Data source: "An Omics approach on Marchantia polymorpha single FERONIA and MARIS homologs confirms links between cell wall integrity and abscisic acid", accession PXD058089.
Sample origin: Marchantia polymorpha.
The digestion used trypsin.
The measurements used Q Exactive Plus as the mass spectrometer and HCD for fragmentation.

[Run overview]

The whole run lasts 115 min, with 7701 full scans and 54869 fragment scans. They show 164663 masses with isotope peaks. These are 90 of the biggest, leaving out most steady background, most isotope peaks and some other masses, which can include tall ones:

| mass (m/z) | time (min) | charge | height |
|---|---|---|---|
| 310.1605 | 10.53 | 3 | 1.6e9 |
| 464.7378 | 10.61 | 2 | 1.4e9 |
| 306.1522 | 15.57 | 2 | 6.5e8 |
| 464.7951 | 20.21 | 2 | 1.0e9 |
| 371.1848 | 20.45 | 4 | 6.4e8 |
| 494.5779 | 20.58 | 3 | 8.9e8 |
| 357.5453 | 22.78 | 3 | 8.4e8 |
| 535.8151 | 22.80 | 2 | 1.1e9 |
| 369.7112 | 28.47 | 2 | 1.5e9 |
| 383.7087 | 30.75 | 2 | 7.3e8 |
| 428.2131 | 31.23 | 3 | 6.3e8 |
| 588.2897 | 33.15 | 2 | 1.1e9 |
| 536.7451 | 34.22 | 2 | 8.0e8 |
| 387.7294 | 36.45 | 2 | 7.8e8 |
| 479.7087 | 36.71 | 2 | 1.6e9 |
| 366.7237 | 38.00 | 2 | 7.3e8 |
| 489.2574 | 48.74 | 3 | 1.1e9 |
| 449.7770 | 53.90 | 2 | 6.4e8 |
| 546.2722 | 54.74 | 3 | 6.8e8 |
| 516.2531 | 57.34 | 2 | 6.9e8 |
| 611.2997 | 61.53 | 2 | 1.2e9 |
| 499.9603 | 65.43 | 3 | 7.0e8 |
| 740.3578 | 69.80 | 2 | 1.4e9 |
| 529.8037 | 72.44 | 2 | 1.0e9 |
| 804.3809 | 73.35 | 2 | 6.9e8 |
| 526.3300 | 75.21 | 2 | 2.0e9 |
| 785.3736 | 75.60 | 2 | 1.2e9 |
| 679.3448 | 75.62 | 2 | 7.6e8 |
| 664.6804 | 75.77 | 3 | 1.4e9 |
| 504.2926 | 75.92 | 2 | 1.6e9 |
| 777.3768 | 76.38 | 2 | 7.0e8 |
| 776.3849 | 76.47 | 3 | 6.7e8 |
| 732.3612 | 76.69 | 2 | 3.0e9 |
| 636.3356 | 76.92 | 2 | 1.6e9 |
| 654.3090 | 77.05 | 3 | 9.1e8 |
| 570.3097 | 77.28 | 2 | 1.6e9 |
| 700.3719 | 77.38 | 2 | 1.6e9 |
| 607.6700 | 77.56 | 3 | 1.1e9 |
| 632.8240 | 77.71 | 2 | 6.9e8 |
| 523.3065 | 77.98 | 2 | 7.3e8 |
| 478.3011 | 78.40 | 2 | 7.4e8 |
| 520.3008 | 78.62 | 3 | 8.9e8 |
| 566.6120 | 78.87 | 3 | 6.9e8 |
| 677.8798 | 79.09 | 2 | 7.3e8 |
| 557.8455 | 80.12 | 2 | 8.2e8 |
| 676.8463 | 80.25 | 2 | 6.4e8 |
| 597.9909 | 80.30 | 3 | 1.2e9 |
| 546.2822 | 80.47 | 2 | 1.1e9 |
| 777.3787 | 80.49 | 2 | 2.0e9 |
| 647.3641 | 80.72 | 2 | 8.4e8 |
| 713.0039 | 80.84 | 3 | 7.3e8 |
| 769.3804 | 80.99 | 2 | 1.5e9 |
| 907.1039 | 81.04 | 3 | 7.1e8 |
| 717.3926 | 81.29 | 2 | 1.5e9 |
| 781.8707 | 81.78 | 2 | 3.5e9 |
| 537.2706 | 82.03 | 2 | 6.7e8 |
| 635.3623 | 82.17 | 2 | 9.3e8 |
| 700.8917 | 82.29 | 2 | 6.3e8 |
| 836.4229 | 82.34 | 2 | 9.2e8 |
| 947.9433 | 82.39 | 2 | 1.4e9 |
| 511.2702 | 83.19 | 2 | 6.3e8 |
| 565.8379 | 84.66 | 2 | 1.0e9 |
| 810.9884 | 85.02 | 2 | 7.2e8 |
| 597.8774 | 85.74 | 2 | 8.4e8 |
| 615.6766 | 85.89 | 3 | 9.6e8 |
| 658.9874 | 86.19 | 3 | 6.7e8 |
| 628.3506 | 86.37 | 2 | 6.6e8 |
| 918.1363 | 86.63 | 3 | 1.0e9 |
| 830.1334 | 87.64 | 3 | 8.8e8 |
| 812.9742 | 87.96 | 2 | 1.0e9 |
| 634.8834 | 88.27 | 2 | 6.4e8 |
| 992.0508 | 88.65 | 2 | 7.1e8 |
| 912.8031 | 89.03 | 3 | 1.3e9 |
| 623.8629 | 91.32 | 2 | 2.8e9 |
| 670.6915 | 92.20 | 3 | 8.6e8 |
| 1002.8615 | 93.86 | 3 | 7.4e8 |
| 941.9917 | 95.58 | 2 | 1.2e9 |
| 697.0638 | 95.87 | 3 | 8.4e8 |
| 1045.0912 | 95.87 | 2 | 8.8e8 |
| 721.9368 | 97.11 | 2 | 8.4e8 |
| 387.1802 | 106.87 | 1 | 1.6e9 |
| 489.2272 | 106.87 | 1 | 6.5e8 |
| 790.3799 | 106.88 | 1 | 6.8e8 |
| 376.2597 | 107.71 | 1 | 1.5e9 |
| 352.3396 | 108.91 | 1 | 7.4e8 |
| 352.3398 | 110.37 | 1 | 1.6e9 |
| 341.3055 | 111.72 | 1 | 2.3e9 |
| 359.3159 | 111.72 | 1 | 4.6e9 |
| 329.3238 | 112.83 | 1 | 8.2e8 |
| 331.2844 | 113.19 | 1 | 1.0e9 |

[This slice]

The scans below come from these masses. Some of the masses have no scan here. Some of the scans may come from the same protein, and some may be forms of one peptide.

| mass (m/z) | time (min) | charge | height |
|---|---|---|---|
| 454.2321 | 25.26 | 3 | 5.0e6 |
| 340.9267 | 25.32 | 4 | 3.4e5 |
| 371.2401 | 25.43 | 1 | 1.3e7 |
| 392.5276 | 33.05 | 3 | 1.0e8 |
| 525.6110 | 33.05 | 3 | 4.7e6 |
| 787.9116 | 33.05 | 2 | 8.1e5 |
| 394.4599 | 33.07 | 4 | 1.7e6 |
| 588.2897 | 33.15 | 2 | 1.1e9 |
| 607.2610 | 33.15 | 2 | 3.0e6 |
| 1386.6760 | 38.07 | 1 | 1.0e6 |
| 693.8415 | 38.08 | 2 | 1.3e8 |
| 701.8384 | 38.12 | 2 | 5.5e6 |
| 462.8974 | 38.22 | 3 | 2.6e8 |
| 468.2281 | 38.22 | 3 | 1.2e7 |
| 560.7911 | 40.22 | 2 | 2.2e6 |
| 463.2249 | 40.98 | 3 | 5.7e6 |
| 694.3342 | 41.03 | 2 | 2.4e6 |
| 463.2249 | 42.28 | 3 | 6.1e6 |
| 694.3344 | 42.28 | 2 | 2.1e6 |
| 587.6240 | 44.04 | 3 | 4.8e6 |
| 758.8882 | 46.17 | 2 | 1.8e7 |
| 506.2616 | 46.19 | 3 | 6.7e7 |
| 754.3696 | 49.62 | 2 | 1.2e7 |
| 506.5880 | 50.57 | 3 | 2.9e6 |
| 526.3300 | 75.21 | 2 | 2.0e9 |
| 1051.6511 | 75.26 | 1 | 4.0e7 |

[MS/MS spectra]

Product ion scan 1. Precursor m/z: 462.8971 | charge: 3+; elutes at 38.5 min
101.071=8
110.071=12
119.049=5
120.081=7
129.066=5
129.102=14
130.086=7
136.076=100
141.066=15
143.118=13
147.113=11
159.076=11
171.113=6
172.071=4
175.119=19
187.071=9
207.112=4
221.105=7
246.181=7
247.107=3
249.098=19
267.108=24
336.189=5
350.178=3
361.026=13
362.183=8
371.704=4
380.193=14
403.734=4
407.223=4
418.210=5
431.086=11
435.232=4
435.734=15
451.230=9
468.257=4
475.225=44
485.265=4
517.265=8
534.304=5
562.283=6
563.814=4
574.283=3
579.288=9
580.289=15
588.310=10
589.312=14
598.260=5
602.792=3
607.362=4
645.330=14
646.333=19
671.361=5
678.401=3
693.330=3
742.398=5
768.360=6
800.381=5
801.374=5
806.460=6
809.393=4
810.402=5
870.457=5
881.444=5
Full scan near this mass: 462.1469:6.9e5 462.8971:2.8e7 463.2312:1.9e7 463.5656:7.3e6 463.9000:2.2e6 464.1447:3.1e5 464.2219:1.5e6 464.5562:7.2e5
Candidate: EHIAQYGLGNER (very strong, 99%)
Source protein: Glutamine synthetase (Mp_1g24330, A0AAF6ATS9)
Labelled peaks: 101.07 -> imm. Q, 110.07 -> imm. H, 136.08 -> imm. Y, 143.12 -> int(GL-CO), 171.11 -> int(GL), 172.07 -> int(GN), 175.12 -> y1, 249.10 -> b2-H2O, 267.11 -> b2, 362.18 -> b3-H2O, 380.19 -> b3, 451.23 -> b4, 475.23 -> y4, 579.29 -> b5, 588.31 -> y5, 645.33 -> y6

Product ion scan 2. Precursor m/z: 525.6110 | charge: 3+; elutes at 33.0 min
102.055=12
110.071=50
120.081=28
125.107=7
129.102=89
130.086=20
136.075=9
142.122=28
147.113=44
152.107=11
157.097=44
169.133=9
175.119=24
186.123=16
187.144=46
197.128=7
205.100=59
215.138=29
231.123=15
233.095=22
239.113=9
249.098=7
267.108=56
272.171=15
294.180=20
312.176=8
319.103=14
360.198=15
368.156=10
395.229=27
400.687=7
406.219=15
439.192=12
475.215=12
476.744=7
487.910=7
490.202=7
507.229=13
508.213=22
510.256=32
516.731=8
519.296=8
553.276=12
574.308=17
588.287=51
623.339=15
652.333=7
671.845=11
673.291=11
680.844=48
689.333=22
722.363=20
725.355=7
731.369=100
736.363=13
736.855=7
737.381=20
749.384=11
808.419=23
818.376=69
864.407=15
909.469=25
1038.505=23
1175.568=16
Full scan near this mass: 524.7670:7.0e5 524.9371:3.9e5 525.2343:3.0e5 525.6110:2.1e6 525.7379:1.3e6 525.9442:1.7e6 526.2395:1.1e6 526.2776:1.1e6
Candidate: LTGKHETANIDTFK (very strong, 99%)
Source protein: Glutamine synthetase (Mp_1g24330, A0AAF6ATS9)
Labelled peaks: 102.06 -> imm. E, 110.07 -> imm. H, 120.08 -> imm. F, 129.10 -> y1-H2O, 130.09 -> y1-NH3, 147.11 -> y1, 186.12 -> int(GK), 187.14 -> a2, 197.13 -> b2-H2O, 215.14 -> b2, 239.11 -> int(HE-CO), 249.10 -> int(HE-H2O), 267.11 -> int(HE), 294.18 -> y2, 312.18 -> y5²⁺, 368.16 -> int(HET), 395.23 -> y3, 439.19 -> int(HETA), 476.74 -> b9²⁺, 510.26 -> y4, 588.29 -> y10²⁺, 623.34 -> y5, 652.33 -> y11²⁺, 671.85 -> y12-H2O²⁺, 680.84 -> y12²⁺, 722.36 -> y13-H2O²⁺, 731.37 -> y13²⁺, 737.38 -> y6, 808.42 -> y7, 909.47 -> y8, 1038.51 -> y9, 1175.57 -> y10

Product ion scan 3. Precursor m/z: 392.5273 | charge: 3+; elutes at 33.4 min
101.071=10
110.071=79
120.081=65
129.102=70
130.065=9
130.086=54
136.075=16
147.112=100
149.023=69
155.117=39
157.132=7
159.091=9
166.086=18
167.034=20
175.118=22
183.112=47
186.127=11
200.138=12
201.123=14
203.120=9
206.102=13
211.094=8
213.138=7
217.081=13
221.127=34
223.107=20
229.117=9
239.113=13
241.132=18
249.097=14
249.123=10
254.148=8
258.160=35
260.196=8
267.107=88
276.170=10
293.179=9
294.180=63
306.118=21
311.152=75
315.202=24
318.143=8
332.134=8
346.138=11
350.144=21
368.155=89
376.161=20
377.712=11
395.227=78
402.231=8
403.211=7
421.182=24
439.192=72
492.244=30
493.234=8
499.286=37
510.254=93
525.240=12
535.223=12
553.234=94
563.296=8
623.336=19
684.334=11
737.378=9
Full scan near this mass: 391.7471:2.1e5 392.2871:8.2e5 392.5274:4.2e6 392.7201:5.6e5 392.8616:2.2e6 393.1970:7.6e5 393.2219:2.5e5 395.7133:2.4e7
Against scan 2, this peptide measures about 399.25 Da lighter. Shared peaks include scan 2's y1, y2, y3, y4, y5 and y6.
Candidate: HETANIDTFK (very strong, 99%)
Source protein: Glutamine synthetase (Mp_1g24330, A0AAF6ATS9)
Labelled peaks: 110.07 -> imm. H, 120.08 -> imm. F, 129.10 -> y1-H2O, 130.09 -> y1-NH3, 147.11 -> y1, 201.12 -> int(ID-CO), 211.09 -> b4-H2O²⁺, 217.08 -> int(DT), 221.13 -> int(TF-CO), 229.12 -> int(ID), 239.11 -> a2, 249.10 -> b2-H2O, 249.12 -> int(TF), 267.11 -> b2, 276.17 -> y2-H2O, 294.18 -> y2, 350.14 -> b3-H2O, 368.16 -> b3, 395.23 -> y3, 421.18 -> b4-H2O, 439.19 -> b4, 492.24 -> y4-H2O, 510.25 -> y4, 525.24 -> a5, 535.22 -> b5-H2O, 553.23 -> b5, 623.34 -> y5, 737.38 -> y6

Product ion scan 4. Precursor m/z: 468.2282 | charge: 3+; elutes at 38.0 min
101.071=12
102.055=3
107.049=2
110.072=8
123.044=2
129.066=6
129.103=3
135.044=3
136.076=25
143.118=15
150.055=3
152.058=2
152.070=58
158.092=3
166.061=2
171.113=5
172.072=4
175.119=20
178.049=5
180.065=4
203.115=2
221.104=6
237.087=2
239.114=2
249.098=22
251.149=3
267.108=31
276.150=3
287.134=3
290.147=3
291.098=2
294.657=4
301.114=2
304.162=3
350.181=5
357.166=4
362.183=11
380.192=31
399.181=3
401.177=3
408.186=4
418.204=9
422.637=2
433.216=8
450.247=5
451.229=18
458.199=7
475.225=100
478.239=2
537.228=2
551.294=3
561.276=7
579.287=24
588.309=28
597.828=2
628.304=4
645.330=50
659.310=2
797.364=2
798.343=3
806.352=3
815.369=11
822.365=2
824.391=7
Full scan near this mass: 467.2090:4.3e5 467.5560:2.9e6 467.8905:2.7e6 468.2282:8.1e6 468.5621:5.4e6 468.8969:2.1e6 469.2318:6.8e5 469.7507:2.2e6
Candidate: unknown

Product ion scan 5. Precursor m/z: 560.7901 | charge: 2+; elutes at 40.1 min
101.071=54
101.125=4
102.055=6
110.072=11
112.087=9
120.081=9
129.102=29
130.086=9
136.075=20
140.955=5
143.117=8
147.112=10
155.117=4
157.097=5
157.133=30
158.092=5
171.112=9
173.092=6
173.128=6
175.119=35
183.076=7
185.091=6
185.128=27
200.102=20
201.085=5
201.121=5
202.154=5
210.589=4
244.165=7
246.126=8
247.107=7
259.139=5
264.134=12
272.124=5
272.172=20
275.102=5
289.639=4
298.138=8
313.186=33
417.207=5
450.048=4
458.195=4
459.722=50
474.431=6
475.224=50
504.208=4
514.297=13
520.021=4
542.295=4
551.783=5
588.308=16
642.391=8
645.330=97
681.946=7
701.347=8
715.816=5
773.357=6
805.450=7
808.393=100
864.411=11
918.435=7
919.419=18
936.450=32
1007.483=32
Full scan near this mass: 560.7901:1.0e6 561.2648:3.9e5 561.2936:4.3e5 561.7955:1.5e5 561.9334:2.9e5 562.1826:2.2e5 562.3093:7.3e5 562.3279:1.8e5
Relative to scan 1, this peptide measures about 266.10 Da lighter. The peaks in common include that scan's y1, y4, y5 and y6. Shifted by that mass: that scan's b4 to 185.13 (b2 here), b5 to 313.19 (b3 here).
Candidate: IAQYGLGNER (very strong, 99%)
Source protein: Glutamine synthetase (Mp_1g24330, A0AAF6ATS9)
Labelled peaks: 101.07 -> imm. Q, 102.06 -> imm. E, 112.09 -> imm. R-NH3, 136.08 -> imm. Y, 143.12 -> int(GL-CO), 157.13 -> a2, 158.09 -> y1-NH3, 171.11 -> int(GL), 175.12 -> y1, 185.13 -> b2, 200.10 -> int(AQ), 313.19 -> b3, 458.20 -> y4-NH3, 459.72 -> y8-H2O²⁺, 475.22 -> y4, 551.78 -> precursor-H2O²⁺, 588.31 -> y5, 645.33 -> y6, 808.39 -> y7, 918.44 -> y8-H2O, 919.42 -> y8-NH3, 936.45 -> y8, 1007.48 -> y9

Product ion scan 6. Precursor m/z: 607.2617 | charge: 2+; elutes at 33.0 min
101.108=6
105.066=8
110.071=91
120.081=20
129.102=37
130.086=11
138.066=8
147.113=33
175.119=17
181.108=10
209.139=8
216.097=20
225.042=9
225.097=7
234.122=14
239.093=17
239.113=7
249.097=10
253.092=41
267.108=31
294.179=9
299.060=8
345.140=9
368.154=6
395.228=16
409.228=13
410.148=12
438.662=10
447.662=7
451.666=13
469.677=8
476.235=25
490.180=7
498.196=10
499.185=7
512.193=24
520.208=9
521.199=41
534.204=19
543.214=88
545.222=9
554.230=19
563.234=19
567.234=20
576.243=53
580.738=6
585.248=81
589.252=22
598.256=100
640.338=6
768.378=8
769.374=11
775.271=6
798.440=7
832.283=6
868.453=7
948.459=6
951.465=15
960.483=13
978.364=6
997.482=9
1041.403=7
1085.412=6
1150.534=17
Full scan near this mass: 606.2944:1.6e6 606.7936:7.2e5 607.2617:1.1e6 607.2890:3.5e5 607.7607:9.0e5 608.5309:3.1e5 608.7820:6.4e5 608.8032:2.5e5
Against scan 3, this peptide measures about 37.95 Da heavier. Shared peaks include that scan's b2, b3, y1, y2 and y3.
Candidate: HETANIDTFK with a calcium ion in place of two protons (+37.947 Da) (unlocalised) (strong, 90%)
Source protein: Glutamine synthetase (Mp_1g24330, A0AAF6ATS9)
Labelled peaks: 101.11 -> imm. K, 110.07 -> imm. H, 120.08 -> imm. F, 129.10 -> y1-H2O, 130.09 -> y1-NH3, 147.11 -> y1, 239.11 -> a2, 249.10 -> b2-H2O, 267.11 -> b2, 294.18 -> y2, 368.15 -> b3, 395.23 -> y3, 410.15 -> b7²⁺, 451.67 -> b8-H2O²⁺, 534.20 -> b9²⁺, 598.26 -> precursor-H2O²⁺

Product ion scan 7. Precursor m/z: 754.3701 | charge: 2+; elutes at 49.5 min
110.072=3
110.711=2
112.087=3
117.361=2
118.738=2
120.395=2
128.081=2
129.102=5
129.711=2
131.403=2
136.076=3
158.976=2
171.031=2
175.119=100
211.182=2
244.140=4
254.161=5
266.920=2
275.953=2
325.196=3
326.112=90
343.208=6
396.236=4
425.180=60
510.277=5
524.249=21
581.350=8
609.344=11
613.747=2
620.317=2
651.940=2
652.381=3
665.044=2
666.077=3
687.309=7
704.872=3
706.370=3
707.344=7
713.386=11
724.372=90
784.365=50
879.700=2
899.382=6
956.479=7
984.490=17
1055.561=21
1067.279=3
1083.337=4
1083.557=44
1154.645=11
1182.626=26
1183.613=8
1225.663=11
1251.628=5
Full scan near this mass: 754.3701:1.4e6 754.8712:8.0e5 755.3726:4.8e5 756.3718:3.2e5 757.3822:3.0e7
Candidate: RPAANVDPYVVC(triox)R (strong, 90%)
Source protein: Glutamine synthetase (Mp_1g24330, A0AAF6ATS9)
Labelled peaks: 112.09 -> imm. R-NH3, 136.08 -> imm. Y, 175.12 -> y1, 254.16 -> b2, 325.20 -> b3, 326.11 -> y2, 396.24 -> b4, 425.18 -> y3, 510.28 -> b5, 524.25 -> y4, 581.35 -> a6, 609.34 -> b6, 687.31 -> y5, 706.37 -> b7-H2O, 707.34 -> b7-NH3, 724.37 -> b7, 784.37 -> y6, 899.38 -> y7, 984.49 -> b9, 1055.56 -> a10, 1083.56 -> b10, 1182.63 -> b11

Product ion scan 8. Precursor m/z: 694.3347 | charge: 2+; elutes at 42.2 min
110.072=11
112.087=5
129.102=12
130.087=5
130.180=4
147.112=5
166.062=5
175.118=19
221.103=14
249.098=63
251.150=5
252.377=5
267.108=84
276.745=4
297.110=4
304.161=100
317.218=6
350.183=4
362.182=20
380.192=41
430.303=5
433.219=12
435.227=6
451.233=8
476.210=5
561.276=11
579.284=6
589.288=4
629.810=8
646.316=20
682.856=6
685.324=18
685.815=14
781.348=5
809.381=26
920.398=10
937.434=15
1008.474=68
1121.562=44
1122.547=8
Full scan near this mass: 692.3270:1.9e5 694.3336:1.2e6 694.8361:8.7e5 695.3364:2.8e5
Compared with scan 1, the neutral mass is about 0.99 Da heavier. The peaks in common include scan 1's b2, b3, b4, b5 and y1. Moved by the same mass: scan 1's y4 to 476.21, y5 to 589.29, y6 to 646.32.
Candidate: EHIAQYGLGN(deam)ER (very strong, 99%)
Source protein: Glutamine synthetase (Mp_1g24330, A0AAF6ATS9)
Labelled peaks: 110.07 -> imm. H, 112.09 -> imm. R-NH3, 175.12 -> y1, 249.10 -> b2-H2O, 251.15 -> int(HI), 267.11 -> b2, 304.16 -> y2, 362.18 -> b3-H2O, 380.19 -> b3, 433.22 -> b4-H2O, 451.23 -> b4, 476.21 -> y4, 561.28 -> y10²⁺, 579.28 -> b5, 589.29 -> y5, 629.81 -> y11²⁺, 646.32 -> y6, 685.32 -> precursor-H2O²⁺, 685.82 -> precursor-NH3²⁺, 809.38 -> y7, 937.43 -> y8, 1008.47 -> y9, 1121.56 -> y10

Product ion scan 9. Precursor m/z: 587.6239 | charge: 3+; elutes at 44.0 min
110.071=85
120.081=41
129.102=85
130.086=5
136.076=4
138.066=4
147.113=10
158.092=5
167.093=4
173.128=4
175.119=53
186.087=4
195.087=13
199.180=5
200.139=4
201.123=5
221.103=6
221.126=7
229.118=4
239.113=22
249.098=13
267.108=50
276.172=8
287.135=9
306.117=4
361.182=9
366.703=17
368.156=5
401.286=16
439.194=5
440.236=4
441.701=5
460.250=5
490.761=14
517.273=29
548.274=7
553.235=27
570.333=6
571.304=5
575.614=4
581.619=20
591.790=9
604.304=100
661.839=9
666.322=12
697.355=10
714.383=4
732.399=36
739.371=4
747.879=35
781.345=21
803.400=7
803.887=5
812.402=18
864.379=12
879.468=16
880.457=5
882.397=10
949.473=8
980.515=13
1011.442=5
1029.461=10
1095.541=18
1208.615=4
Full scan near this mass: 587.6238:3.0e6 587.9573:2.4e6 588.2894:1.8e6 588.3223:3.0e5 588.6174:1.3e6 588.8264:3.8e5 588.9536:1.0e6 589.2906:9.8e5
Compared with scan 3, the neutral mass is about 585.29 Da heavier. The peaks in common include scan 3's b2, b3, b4 and b5. Shifted by that mass: scan 3's y1 to 732.40 (y7 here), y2 to 879.47 (y8 here), y3 to 980.52 (y9 here), y4 to 1095.54 (y10 here), y5 to 1208.62 (y11 here).
Candidate: HETANIDTFKSGVADR (very strong, 99%)
Source protein: Glutamine synthetase (Mp_1g24330, A0AAF6ATS9)
Labelled peaks: 110.07 -> imm. H, 120.08 -> imm. F, 158.09 -> y1-NH3, 175.12 -> y1, 186.09 -> int(AN), 201.12 -> int(ID-CO), 229.12 -> int(ID), 239.11 -> a2, 249.10 -> b2-H2O, 267.11 -> b2, 276.17 -> int(FK), 287.14 -> int(TAN), 361.18 -> y3, 366.70 -> y7²⁺, 368.16 -> b3, 439.19 -> b4, 440.24 -> y8²⁺, 441.70 -> b8²⁺, 460.25 -> y4, 490.76 -> y9²⁺, 517.27 -> y5, 548.27 -> y10²⁺, 553.24 -> b5, 581.62 -> precursor-H2O³⁺, 604.30 -> y6, 661.84 -> y12²⁺, 666.32 -> b6, 697.36 -> y13²⁺, 714.38 -> y7-H2O, 732.40 -> y7, 739.37 -> y14-NH3²⁺, 747.88 -> y14²⁺, 781.35 -> b7, 803.40 -> y15-H2O²⁺, 803.89 -> y15-NH3²⁺, 812.40 -> y15²⁺, 864.38 -> b8-H2O, 879.47 -> y8, 882.40 -> b8, 980.52 -> y9, 1011.44 -> b9-H2O, 1029.46 -> b9, 1095.54 -> y10, 1208.62 -> y11

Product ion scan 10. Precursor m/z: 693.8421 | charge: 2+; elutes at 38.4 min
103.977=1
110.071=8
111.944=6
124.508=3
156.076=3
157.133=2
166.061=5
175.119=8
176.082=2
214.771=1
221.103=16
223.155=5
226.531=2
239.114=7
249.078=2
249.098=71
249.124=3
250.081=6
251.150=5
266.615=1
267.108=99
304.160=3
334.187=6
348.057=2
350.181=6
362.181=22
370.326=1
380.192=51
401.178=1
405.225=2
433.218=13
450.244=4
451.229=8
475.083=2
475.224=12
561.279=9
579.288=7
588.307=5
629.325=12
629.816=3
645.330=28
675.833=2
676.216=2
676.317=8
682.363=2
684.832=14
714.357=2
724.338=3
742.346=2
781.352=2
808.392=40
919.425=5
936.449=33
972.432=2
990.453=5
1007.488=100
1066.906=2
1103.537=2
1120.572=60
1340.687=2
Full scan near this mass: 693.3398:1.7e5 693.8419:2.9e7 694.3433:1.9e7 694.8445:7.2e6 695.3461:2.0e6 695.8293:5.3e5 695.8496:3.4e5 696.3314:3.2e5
Same neutral mass as scan 1, at another charge and at about the same time. The peaks in common include that scan's b2, b3, b4, b5, y1, y4, y5 and y6.
Candidate: EHIAQYGLGNER (very strong, 99%)
Source protein: Glutamine synthetase (Mp_1g24330, A0AAF6ATS9)
Labelled peaks: 110.07 -> imm. H, 175.12 -> y1, 223.16 -> int(HI-CO), 239.11 -> a2, 249.10 -> b2-H2O, 251.15 -> int(HI), 267.11 -> b2, 304.16 -> y2, 362.18 -> b3-H2O, 380.19 -> b3, 401.18 -> y3-NH3, 433.22 -> b4-H2O, 450.24 -> int(HIAQ), 451.23 -> b4, 475.22 -> y4, 561.28 -> b5-H2O, 579.29 -> b5, 588.31 -> y5, 629.33 -> y11²⁺, 645.33 -> y6, 684.83 -> precursor-H2O²⁺, 714.36 -> a6, 724.34 -> b6-H2O, 742.35 -> b6, 808.39 -> y7, 919.43 -> y8-NH3, 936.45 -> y8, 990.45 -> y9-NH3, 1007.49 -> y9, 1103.54 -> y10-NH3, 1120.57 -> y10

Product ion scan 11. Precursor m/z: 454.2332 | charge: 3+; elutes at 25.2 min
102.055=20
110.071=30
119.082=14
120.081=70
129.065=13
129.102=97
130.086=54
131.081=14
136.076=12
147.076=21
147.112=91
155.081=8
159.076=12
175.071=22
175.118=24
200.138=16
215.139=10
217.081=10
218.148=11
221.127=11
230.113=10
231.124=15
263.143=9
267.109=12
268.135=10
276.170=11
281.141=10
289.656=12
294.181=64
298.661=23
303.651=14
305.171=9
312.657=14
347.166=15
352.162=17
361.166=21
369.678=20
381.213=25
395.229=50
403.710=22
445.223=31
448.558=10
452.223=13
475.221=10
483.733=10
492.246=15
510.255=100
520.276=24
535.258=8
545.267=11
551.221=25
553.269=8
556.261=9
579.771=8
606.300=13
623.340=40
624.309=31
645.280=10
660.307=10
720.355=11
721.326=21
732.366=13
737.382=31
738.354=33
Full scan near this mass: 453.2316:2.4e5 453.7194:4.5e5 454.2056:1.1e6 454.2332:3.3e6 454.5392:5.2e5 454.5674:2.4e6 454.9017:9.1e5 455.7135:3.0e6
Against scan 3, this peptide measures about 185.12 Da heavier. Shared peaks include scan 3's y1, y2, y3, y4, y5 and y6. Shifted by that mass: scan 3's b2 to 452.22 (b4 here), b3 to 553.27 (b5 here), b4 to 624.31 (b6 here), b5 to 738.35 (b7 here).
Candidate: GKHETANIDTFK (very strong, 99%)
Source protein: Glutamine synthetase (Mp_1g24330, A0AAF6ATS9)
Labelled peaks: 102.06 -> imm. E, 110.07 -> imm. H, 120.08 -> imm. F, 129.10 -> y1-H2O, 130.09 -> y1-NH3, 147.11 -> y1, 217.08 -> int(DT), 267.11 -> int(HE), 268.14 -> b5-H2O²⁺, 276.17 -> y2-H2O, 294.18 -> y2, 303.65 -> b6-H2O²⁺, 305.17 -> b3-H2O, 312.66 -> b6²⁺, 361.17 -> b7-NH3²⁺, 369.68 -> b7²⁺, 395.23 -> y3, 448.56 -> precursor-NH3³⁺, 452.22 -> b4, 475.22 -> b9-NH3²⁺, 483.73 -> b9²⁺, 492.25 -> y4-H2O, 510.26 -> y4, 535.26 -> b5-H2O, 553.27 -> b5, 579.77 -> y10-NH3²⁺, 606.30 -> b6-H2O, 623.34 -> y5, 624.31 -> b6, 721.33 -> b7-NH3, 737.38 -> y6, 738.35 -> b7

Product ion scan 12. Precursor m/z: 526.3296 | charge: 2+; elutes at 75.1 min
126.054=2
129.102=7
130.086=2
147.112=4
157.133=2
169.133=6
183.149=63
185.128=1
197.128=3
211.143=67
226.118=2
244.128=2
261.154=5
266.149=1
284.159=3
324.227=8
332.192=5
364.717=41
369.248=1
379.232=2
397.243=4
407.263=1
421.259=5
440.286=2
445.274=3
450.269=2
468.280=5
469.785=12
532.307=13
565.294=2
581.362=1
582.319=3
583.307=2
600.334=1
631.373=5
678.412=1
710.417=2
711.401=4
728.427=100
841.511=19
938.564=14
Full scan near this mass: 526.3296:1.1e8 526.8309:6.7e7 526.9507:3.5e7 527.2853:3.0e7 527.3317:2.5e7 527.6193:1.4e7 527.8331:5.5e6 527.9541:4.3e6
Candidate: IPLPVSLANK (very strong, 99%)
Source protein: Glutamine synthetase (Mp_1g24330, A0AAF6ATS9)
Labelled peaks: 129.10 -> y1-H2O, 130.09 -> y1-NH3, 147.11 -> y1, 157.13 -> int(LA-CO), 169.13 -> int(PV-CO), 183.15 -> a2, 185.13 -> int(LA), 197.13 -> int(PV), 211.14 -> b2, 244.13 -> y2-NH3, 261.15 -> y2, 266.15 -> int(PVS-H2O), 284.16 -> int(PVS), 324.23 -> b3, 332.19 -> y3, 364.72 -> y7²⁺, 397.24 -> int(LPVS), 407.26 -> int(PLPV), 421.26 -> y8²⁺, 445.27 -> y4, 468.28 -> int(PVSLA), 469.79 -> y9²⁺, 532.31 -> y5, 582.32 -> int(PVSLAN), 631.37 -> y6, 710.42 -> y7-H2O, 711.40 -> y7-NH3, 728.43 -> y7, 841.51 -> y8, 938.56 -> y9

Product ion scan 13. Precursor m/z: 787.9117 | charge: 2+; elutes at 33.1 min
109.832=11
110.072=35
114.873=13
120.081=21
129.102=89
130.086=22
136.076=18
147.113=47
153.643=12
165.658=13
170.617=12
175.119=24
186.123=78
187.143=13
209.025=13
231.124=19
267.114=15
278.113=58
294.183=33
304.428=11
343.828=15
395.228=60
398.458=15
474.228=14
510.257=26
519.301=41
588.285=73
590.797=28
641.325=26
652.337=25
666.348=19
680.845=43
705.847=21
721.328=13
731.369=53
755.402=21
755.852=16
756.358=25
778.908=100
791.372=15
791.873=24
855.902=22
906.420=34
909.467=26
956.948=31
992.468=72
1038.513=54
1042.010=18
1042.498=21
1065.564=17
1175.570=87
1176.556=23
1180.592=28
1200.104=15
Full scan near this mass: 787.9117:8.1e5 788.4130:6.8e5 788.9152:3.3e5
The same neutral mass as scan 2, at another charge and at about the same time. Recurring here: scan 2's y4, y8, y9, y10, y10²⁺, y11²⁺, y12²⁺ and y13²⁺.
Candidate: LTGKHETANIDTFK (very strong, 99%)
Source protein: Glutamine synthetase (Mp_1g24330, A0AAF6ATS9)
Labelled peaks: 110.07 -> imm. H, 120.08 -> imm. F, 129.10 -> y1-H2O, 130.09 -> y1-NH3, 147.11 -> y1, 186.12 -> int(GK), 187.14 -> a2, 294.18 -> y2, 395.23 -> y3, 510.26 -> y4, 519.30 -> b5-H2O, 588.29 -> y10²⁺, 590.80 -> b11²⁺, 641.33 -> b12²⁺, 652.34 -> y11²⁺, 666.35 -> b6, 680.85 -> y12²⁺, 705.85 -> b13-H2O²⁺, 731.37 -> y13²⁺, 778.91 -> precursor-H2O²⁺, 909.47 -> y8, 1038.51 -> y9, 1065.56 -> b10, 1175.57 -> y10, 1180.59 -> b11

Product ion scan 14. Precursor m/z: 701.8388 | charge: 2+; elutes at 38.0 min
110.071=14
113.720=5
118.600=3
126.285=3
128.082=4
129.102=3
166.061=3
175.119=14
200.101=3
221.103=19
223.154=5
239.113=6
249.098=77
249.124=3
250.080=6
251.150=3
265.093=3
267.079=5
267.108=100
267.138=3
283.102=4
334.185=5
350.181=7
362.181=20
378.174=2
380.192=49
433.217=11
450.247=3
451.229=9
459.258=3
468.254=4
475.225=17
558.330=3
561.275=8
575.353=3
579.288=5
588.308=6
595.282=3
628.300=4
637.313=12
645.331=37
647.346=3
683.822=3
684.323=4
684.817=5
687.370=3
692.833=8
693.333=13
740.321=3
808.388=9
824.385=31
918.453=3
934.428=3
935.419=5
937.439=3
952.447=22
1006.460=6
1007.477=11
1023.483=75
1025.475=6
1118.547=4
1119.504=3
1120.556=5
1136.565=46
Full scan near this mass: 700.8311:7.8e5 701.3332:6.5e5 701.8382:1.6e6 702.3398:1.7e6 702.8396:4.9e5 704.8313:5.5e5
Candidate: no confident match

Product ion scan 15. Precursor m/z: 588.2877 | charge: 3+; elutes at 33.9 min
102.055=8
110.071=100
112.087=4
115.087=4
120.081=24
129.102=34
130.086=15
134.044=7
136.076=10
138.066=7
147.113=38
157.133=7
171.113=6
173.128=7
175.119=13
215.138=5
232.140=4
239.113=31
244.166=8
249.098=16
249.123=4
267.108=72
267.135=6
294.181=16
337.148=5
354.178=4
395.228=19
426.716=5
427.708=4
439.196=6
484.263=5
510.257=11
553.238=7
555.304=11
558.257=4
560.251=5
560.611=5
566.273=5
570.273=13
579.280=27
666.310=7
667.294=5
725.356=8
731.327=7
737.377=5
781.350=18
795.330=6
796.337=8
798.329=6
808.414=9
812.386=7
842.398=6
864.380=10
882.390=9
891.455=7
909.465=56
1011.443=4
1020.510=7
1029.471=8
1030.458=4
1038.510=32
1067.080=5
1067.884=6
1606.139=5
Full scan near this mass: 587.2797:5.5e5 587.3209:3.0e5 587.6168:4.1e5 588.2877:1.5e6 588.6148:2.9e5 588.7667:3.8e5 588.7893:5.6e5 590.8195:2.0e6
Candidate: HETANIDTFKSGVADR via the M+2 peak (strong, 90%)
Source protein: Glutamine synthetase (Mp_1g24330, A0AAF6ATS9)
Labelled peaks: 102.06 -> imm. E, 110.07 -> imm. H, 112.09 -> imm. R-NH3, 120.08 -> imm. F, 171.11 -> int(VA), 175.12 -> y1, 239.11 -> a2, 249.10 -> b2-H2O, 249.12 -> int(TF), 267.11 -> b2, 439.20 -> b4, 553.24 -> b5, 570.27 -> b10-H2O²⁺, 579.28 -> b10²⁺, 666.31 -> b6, 781.35 -> b7, 864.38 -> b8-H2O, 882.39 -> b8, 1011.44 -> b9-H2O, 1029.47 -> b9

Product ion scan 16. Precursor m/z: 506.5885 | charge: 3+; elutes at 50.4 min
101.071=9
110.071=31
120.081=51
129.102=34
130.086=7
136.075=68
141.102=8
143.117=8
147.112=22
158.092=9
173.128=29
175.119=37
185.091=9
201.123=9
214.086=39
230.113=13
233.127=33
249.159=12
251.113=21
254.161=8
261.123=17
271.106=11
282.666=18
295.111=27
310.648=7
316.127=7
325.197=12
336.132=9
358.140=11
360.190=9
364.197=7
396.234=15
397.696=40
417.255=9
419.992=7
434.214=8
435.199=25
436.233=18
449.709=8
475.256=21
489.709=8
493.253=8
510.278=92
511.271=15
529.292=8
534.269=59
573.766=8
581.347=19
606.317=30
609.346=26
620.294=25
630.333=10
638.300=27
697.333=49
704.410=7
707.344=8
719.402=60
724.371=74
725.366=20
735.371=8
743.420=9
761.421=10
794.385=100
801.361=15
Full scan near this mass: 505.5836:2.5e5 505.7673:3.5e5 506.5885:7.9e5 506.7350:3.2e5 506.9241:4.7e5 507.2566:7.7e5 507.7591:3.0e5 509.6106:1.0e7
Candidate: not identified

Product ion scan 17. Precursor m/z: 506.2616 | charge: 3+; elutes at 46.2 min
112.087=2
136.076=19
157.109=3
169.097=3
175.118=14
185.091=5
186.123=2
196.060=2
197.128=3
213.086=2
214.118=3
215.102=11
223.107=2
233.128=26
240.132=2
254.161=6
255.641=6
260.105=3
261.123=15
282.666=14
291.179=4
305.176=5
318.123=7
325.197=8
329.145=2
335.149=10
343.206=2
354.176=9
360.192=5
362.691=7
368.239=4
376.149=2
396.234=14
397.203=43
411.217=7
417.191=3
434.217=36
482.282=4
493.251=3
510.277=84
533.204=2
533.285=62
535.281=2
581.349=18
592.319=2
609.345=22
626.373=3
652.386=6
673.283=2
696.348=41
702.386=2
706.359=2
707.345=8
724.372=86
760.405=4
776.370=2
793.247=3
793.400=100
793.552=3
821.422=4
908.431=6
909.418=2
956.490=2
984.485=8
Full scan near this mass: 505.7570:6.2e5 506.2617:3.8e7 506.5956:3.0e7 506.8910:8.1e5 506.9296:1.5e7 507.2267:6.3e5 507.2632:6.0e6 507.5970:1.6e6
Compared with scan 7, the neutral mass is about 9.04 Da heavier. The peaks in common include scan 7's b2, b3, b4, b5, b6, b7, b9 and y1. Moved by the same mass: that scan's y2 to 335.15, y3 to 434.22, y4 to 533.29, y5 to 696.35, y6 to 793.40.
Candidate: RPAANVDPYVVC(cam)R (very strong, 99%)
Source protein: Glutamine synthetase (Mp_1g24330, A0AAF6ATS9)
Labelled peaks: 112.09 -> imm. R-NH3, 136.08 -> imm. Y, 157.11 -> y1-H2O, 169.10 -> int(PA), 175.12 -> y1, 185.09 -> int(DP-CO), 186.12 -> int(NV-CO), 213.09 -> int(DP), 214.12 -> int(NV), 215.10 -> int(VD), 233.13 -> int(PY-CO), 240.13 -> int(PAA), 254.16 -> b2, 255.64 -> b5²⁺, 260.11 -> int(VC(cam)), 261.12 -> int(PY), 305.18 -> b6²⁺, 318.12 -> y2-NH3, 325.20 -> b3, 329.15 -> int(NVD), 335.15 -> y2, 354.18 -> b7-NH3²⁺, 360.19 -> int(PYV), 362.69 -> b7²⁺, 368.24 -> a4, 376.15 -> int(DPY), 396.23 -> b4, 397.20 -> y6²⁺, 411.22 -> b8²⁺, 417.19 -> y3-NH3, 434.22 -> y3, 482.28 -> a5, 493.25 -> b5-NH3, 510.28 -> b5, 533.29 -> y4, 581.35 -> a6, 592.32 -> b6-NH3, 609.35 -> b6, 696.35 -> y5, 706.36 -> b7-H2O, 707.35 -> b7-NH3, 724.37 -> b7, 776.37 -> y6-NH3, 793.40 -> y6, 821.42 -> b8, 908.43 -> y7, 956.49 -> a9, 984.49 -> b9

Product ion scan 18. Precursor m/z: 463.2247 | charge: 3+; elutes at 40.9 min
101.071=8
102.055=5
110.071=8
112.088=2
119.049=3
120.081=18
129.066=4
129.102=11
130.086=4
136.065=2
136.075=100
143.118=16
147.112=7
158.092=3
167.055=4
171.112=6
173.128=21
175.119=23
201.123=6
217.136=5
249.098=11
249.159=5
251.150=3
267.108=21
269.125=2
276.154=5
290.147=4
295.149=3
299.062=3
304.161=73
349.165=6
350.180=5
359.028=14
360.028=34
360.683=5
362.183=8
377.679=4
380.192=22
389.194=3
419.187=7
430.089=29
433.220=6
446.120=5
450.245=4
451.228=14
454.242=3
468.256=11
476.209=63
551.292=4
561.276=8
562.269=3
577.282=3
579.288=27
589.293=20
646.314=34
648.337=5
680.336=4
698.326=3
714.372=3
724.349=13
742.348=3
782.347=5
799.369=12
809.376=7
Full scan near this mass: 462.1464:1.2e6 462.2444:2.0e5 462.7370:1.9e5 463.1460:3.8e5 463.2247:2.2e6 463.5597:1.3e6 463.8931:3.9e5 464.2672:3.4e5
Same neutral mass as scan 8, at another charge. Recurring here: scan 8's b5, y1, y2, y4, y5, y6, y7 and y10²⁺.
Candidate: EHIAQYGLGN(deam)ER (very strong, 99%)
Source protein: Glutamine synthetase (Mp_1g24330, A0AAF6ATS9)
Labelled peaks: 101.07 -> imm. Q, 102.06 -> a1, 110.07 -> imm. H, 112.09 -> imm. R-NH3, 136.08 -> imm. Y, 143.12 -> int(GL-CO), 158.09 -> y1-NH3, 171.11 -> int(GL), 175.12 -> y1, 249.10 -> b2-H2O, 251.15 -> int(HI), 267.11 -> b2, 290.15 -> b5²⁺, 295.15 -> y5²⁺, 304.16 -> y2, 362.18 -> b3-H2O, 380.19 -> b3, 419.19 -> y3, 433.22 -> b4-H2O, 450.25 -> int(HIAQ), 451.23 -> b4, 476.21 -> y4, 551.29 -> a5, 561.28 -> y10²⁺, 579.29 -> b5, 589.29 -> y5, 646.31 -> y6, 742.35 -> b6, 782.35 -> b7-NH3, 799.37 -> b7, 809.38 -> y7

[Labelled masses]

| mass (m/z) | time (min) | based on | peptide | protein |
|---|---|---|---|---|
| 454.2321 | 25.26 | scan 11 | GKHETANIDTFK | Glutamine synthetase (A0AAF6ATS9) |
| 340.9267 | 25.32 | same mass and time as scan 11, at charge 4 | GKHETANIDTFK | Glutamine synthetase (A0AAF6ATS9) |
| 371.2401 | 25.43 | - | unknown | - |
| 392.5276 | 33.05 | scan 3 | HETANIDTFK | Glutamine synthetase (A0AAF6ATS9) |
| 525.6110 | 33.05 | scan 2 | LTGKHETANIDTFK | Glutamine synthetase (A0AAF6ATS9) |
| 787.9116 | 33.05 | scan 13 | LTGKHETANIDTFK | Glutamine synthetase (A0AAF6ATS9) |
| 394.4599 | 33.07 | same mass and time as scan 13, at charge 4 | LTGKHETANIDTFK | Glutamine synthetase (A0AAF6ATS9) |
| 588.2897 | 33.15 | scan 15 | HETANIDTFKSGVADR via the M+2 peak | Glutamine synthetase (A0AAF6ATS9) |
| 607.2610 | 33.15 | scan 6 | HETANIDTFK with a calcium ion in place of two protons (+37.947 Da) (unlocalised) | Glutamine synthetase (A0AAF6ATS9) |
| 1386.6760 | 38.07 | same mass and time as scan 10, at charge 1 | EHIAQYGLGNER | Glutamine synthetase (A0AAF6ATS9) |
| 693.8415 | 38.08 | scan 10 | EHIAQYGLGNER | Glutamine synthetase (A0AAF6ATS9) |
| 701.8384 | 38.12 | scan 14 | unknown | - |
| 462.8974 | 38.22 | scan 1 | EHIAQYGLGNER | Glutamine synthetase (A0AAF6ATS9) |
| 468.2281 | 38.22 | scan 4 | unknown | - |
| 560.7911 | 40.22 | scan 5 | IAQYGLGNER | Glutamine synthetase (A0AAF6ATS9) |
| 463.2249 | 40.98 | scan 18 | EHIAQYGLGN(deam)ER | Glutamine synthetase (A0AAF6ATS9) |
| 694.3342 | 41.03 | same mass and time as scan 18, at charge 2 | EHIAQYGLGN(deam)ER | Glutamine synthetase (A0AAF6ATS9) |
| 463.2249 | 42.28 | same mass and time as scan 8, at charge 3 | EHIAQYGLGN(deam)ER | Glutamine synthetase (A0AAF6ATS9) |
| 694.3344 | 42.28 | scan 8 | EHIAQYGLGN(deam)ER | Glutamine synthetase (A0AAF6ATS9) |
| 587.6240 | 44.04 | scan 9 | HETANIDTFKSGVADR | Glutamine synthetase (A0AAF6ATS9) |
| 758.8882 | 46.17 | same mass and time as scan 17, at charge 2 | RPAANVDPYVVC(cam)R | Glutamine synthetase (A0AAF6ATS9) |
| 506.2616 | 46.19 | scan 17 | RPAANVDPYVVC(cam)R | Glutamine synthetase (A0AAF6ATS9) |
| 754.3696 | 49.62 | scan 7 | RPAANVDPYVVC(triox)R | Glutamine synthetase (A0AAF6ATS9) |
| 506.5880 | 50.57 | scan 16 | unknown | - |
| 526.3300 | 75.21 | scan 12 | IPLPVSLANK | Glutamine synthetase (A0AAF6ATS9) |
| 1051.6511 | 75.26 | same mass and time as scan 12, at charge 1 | IPLPVSLANK | Glutamine synthetase (A0AAF6ATS9) |

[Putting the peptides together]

- Scans 1, 2, 3, 5, 6, 7, 8, 9, 10, 11, 12, 13, 15, 17 and 18: 8 peptides of Glutamine synthetase (Mp_1g24330, A0AAF6ATS9). These scans cover residues 355-366, 368-387, 393-402 and 409-421 of its 430 residues.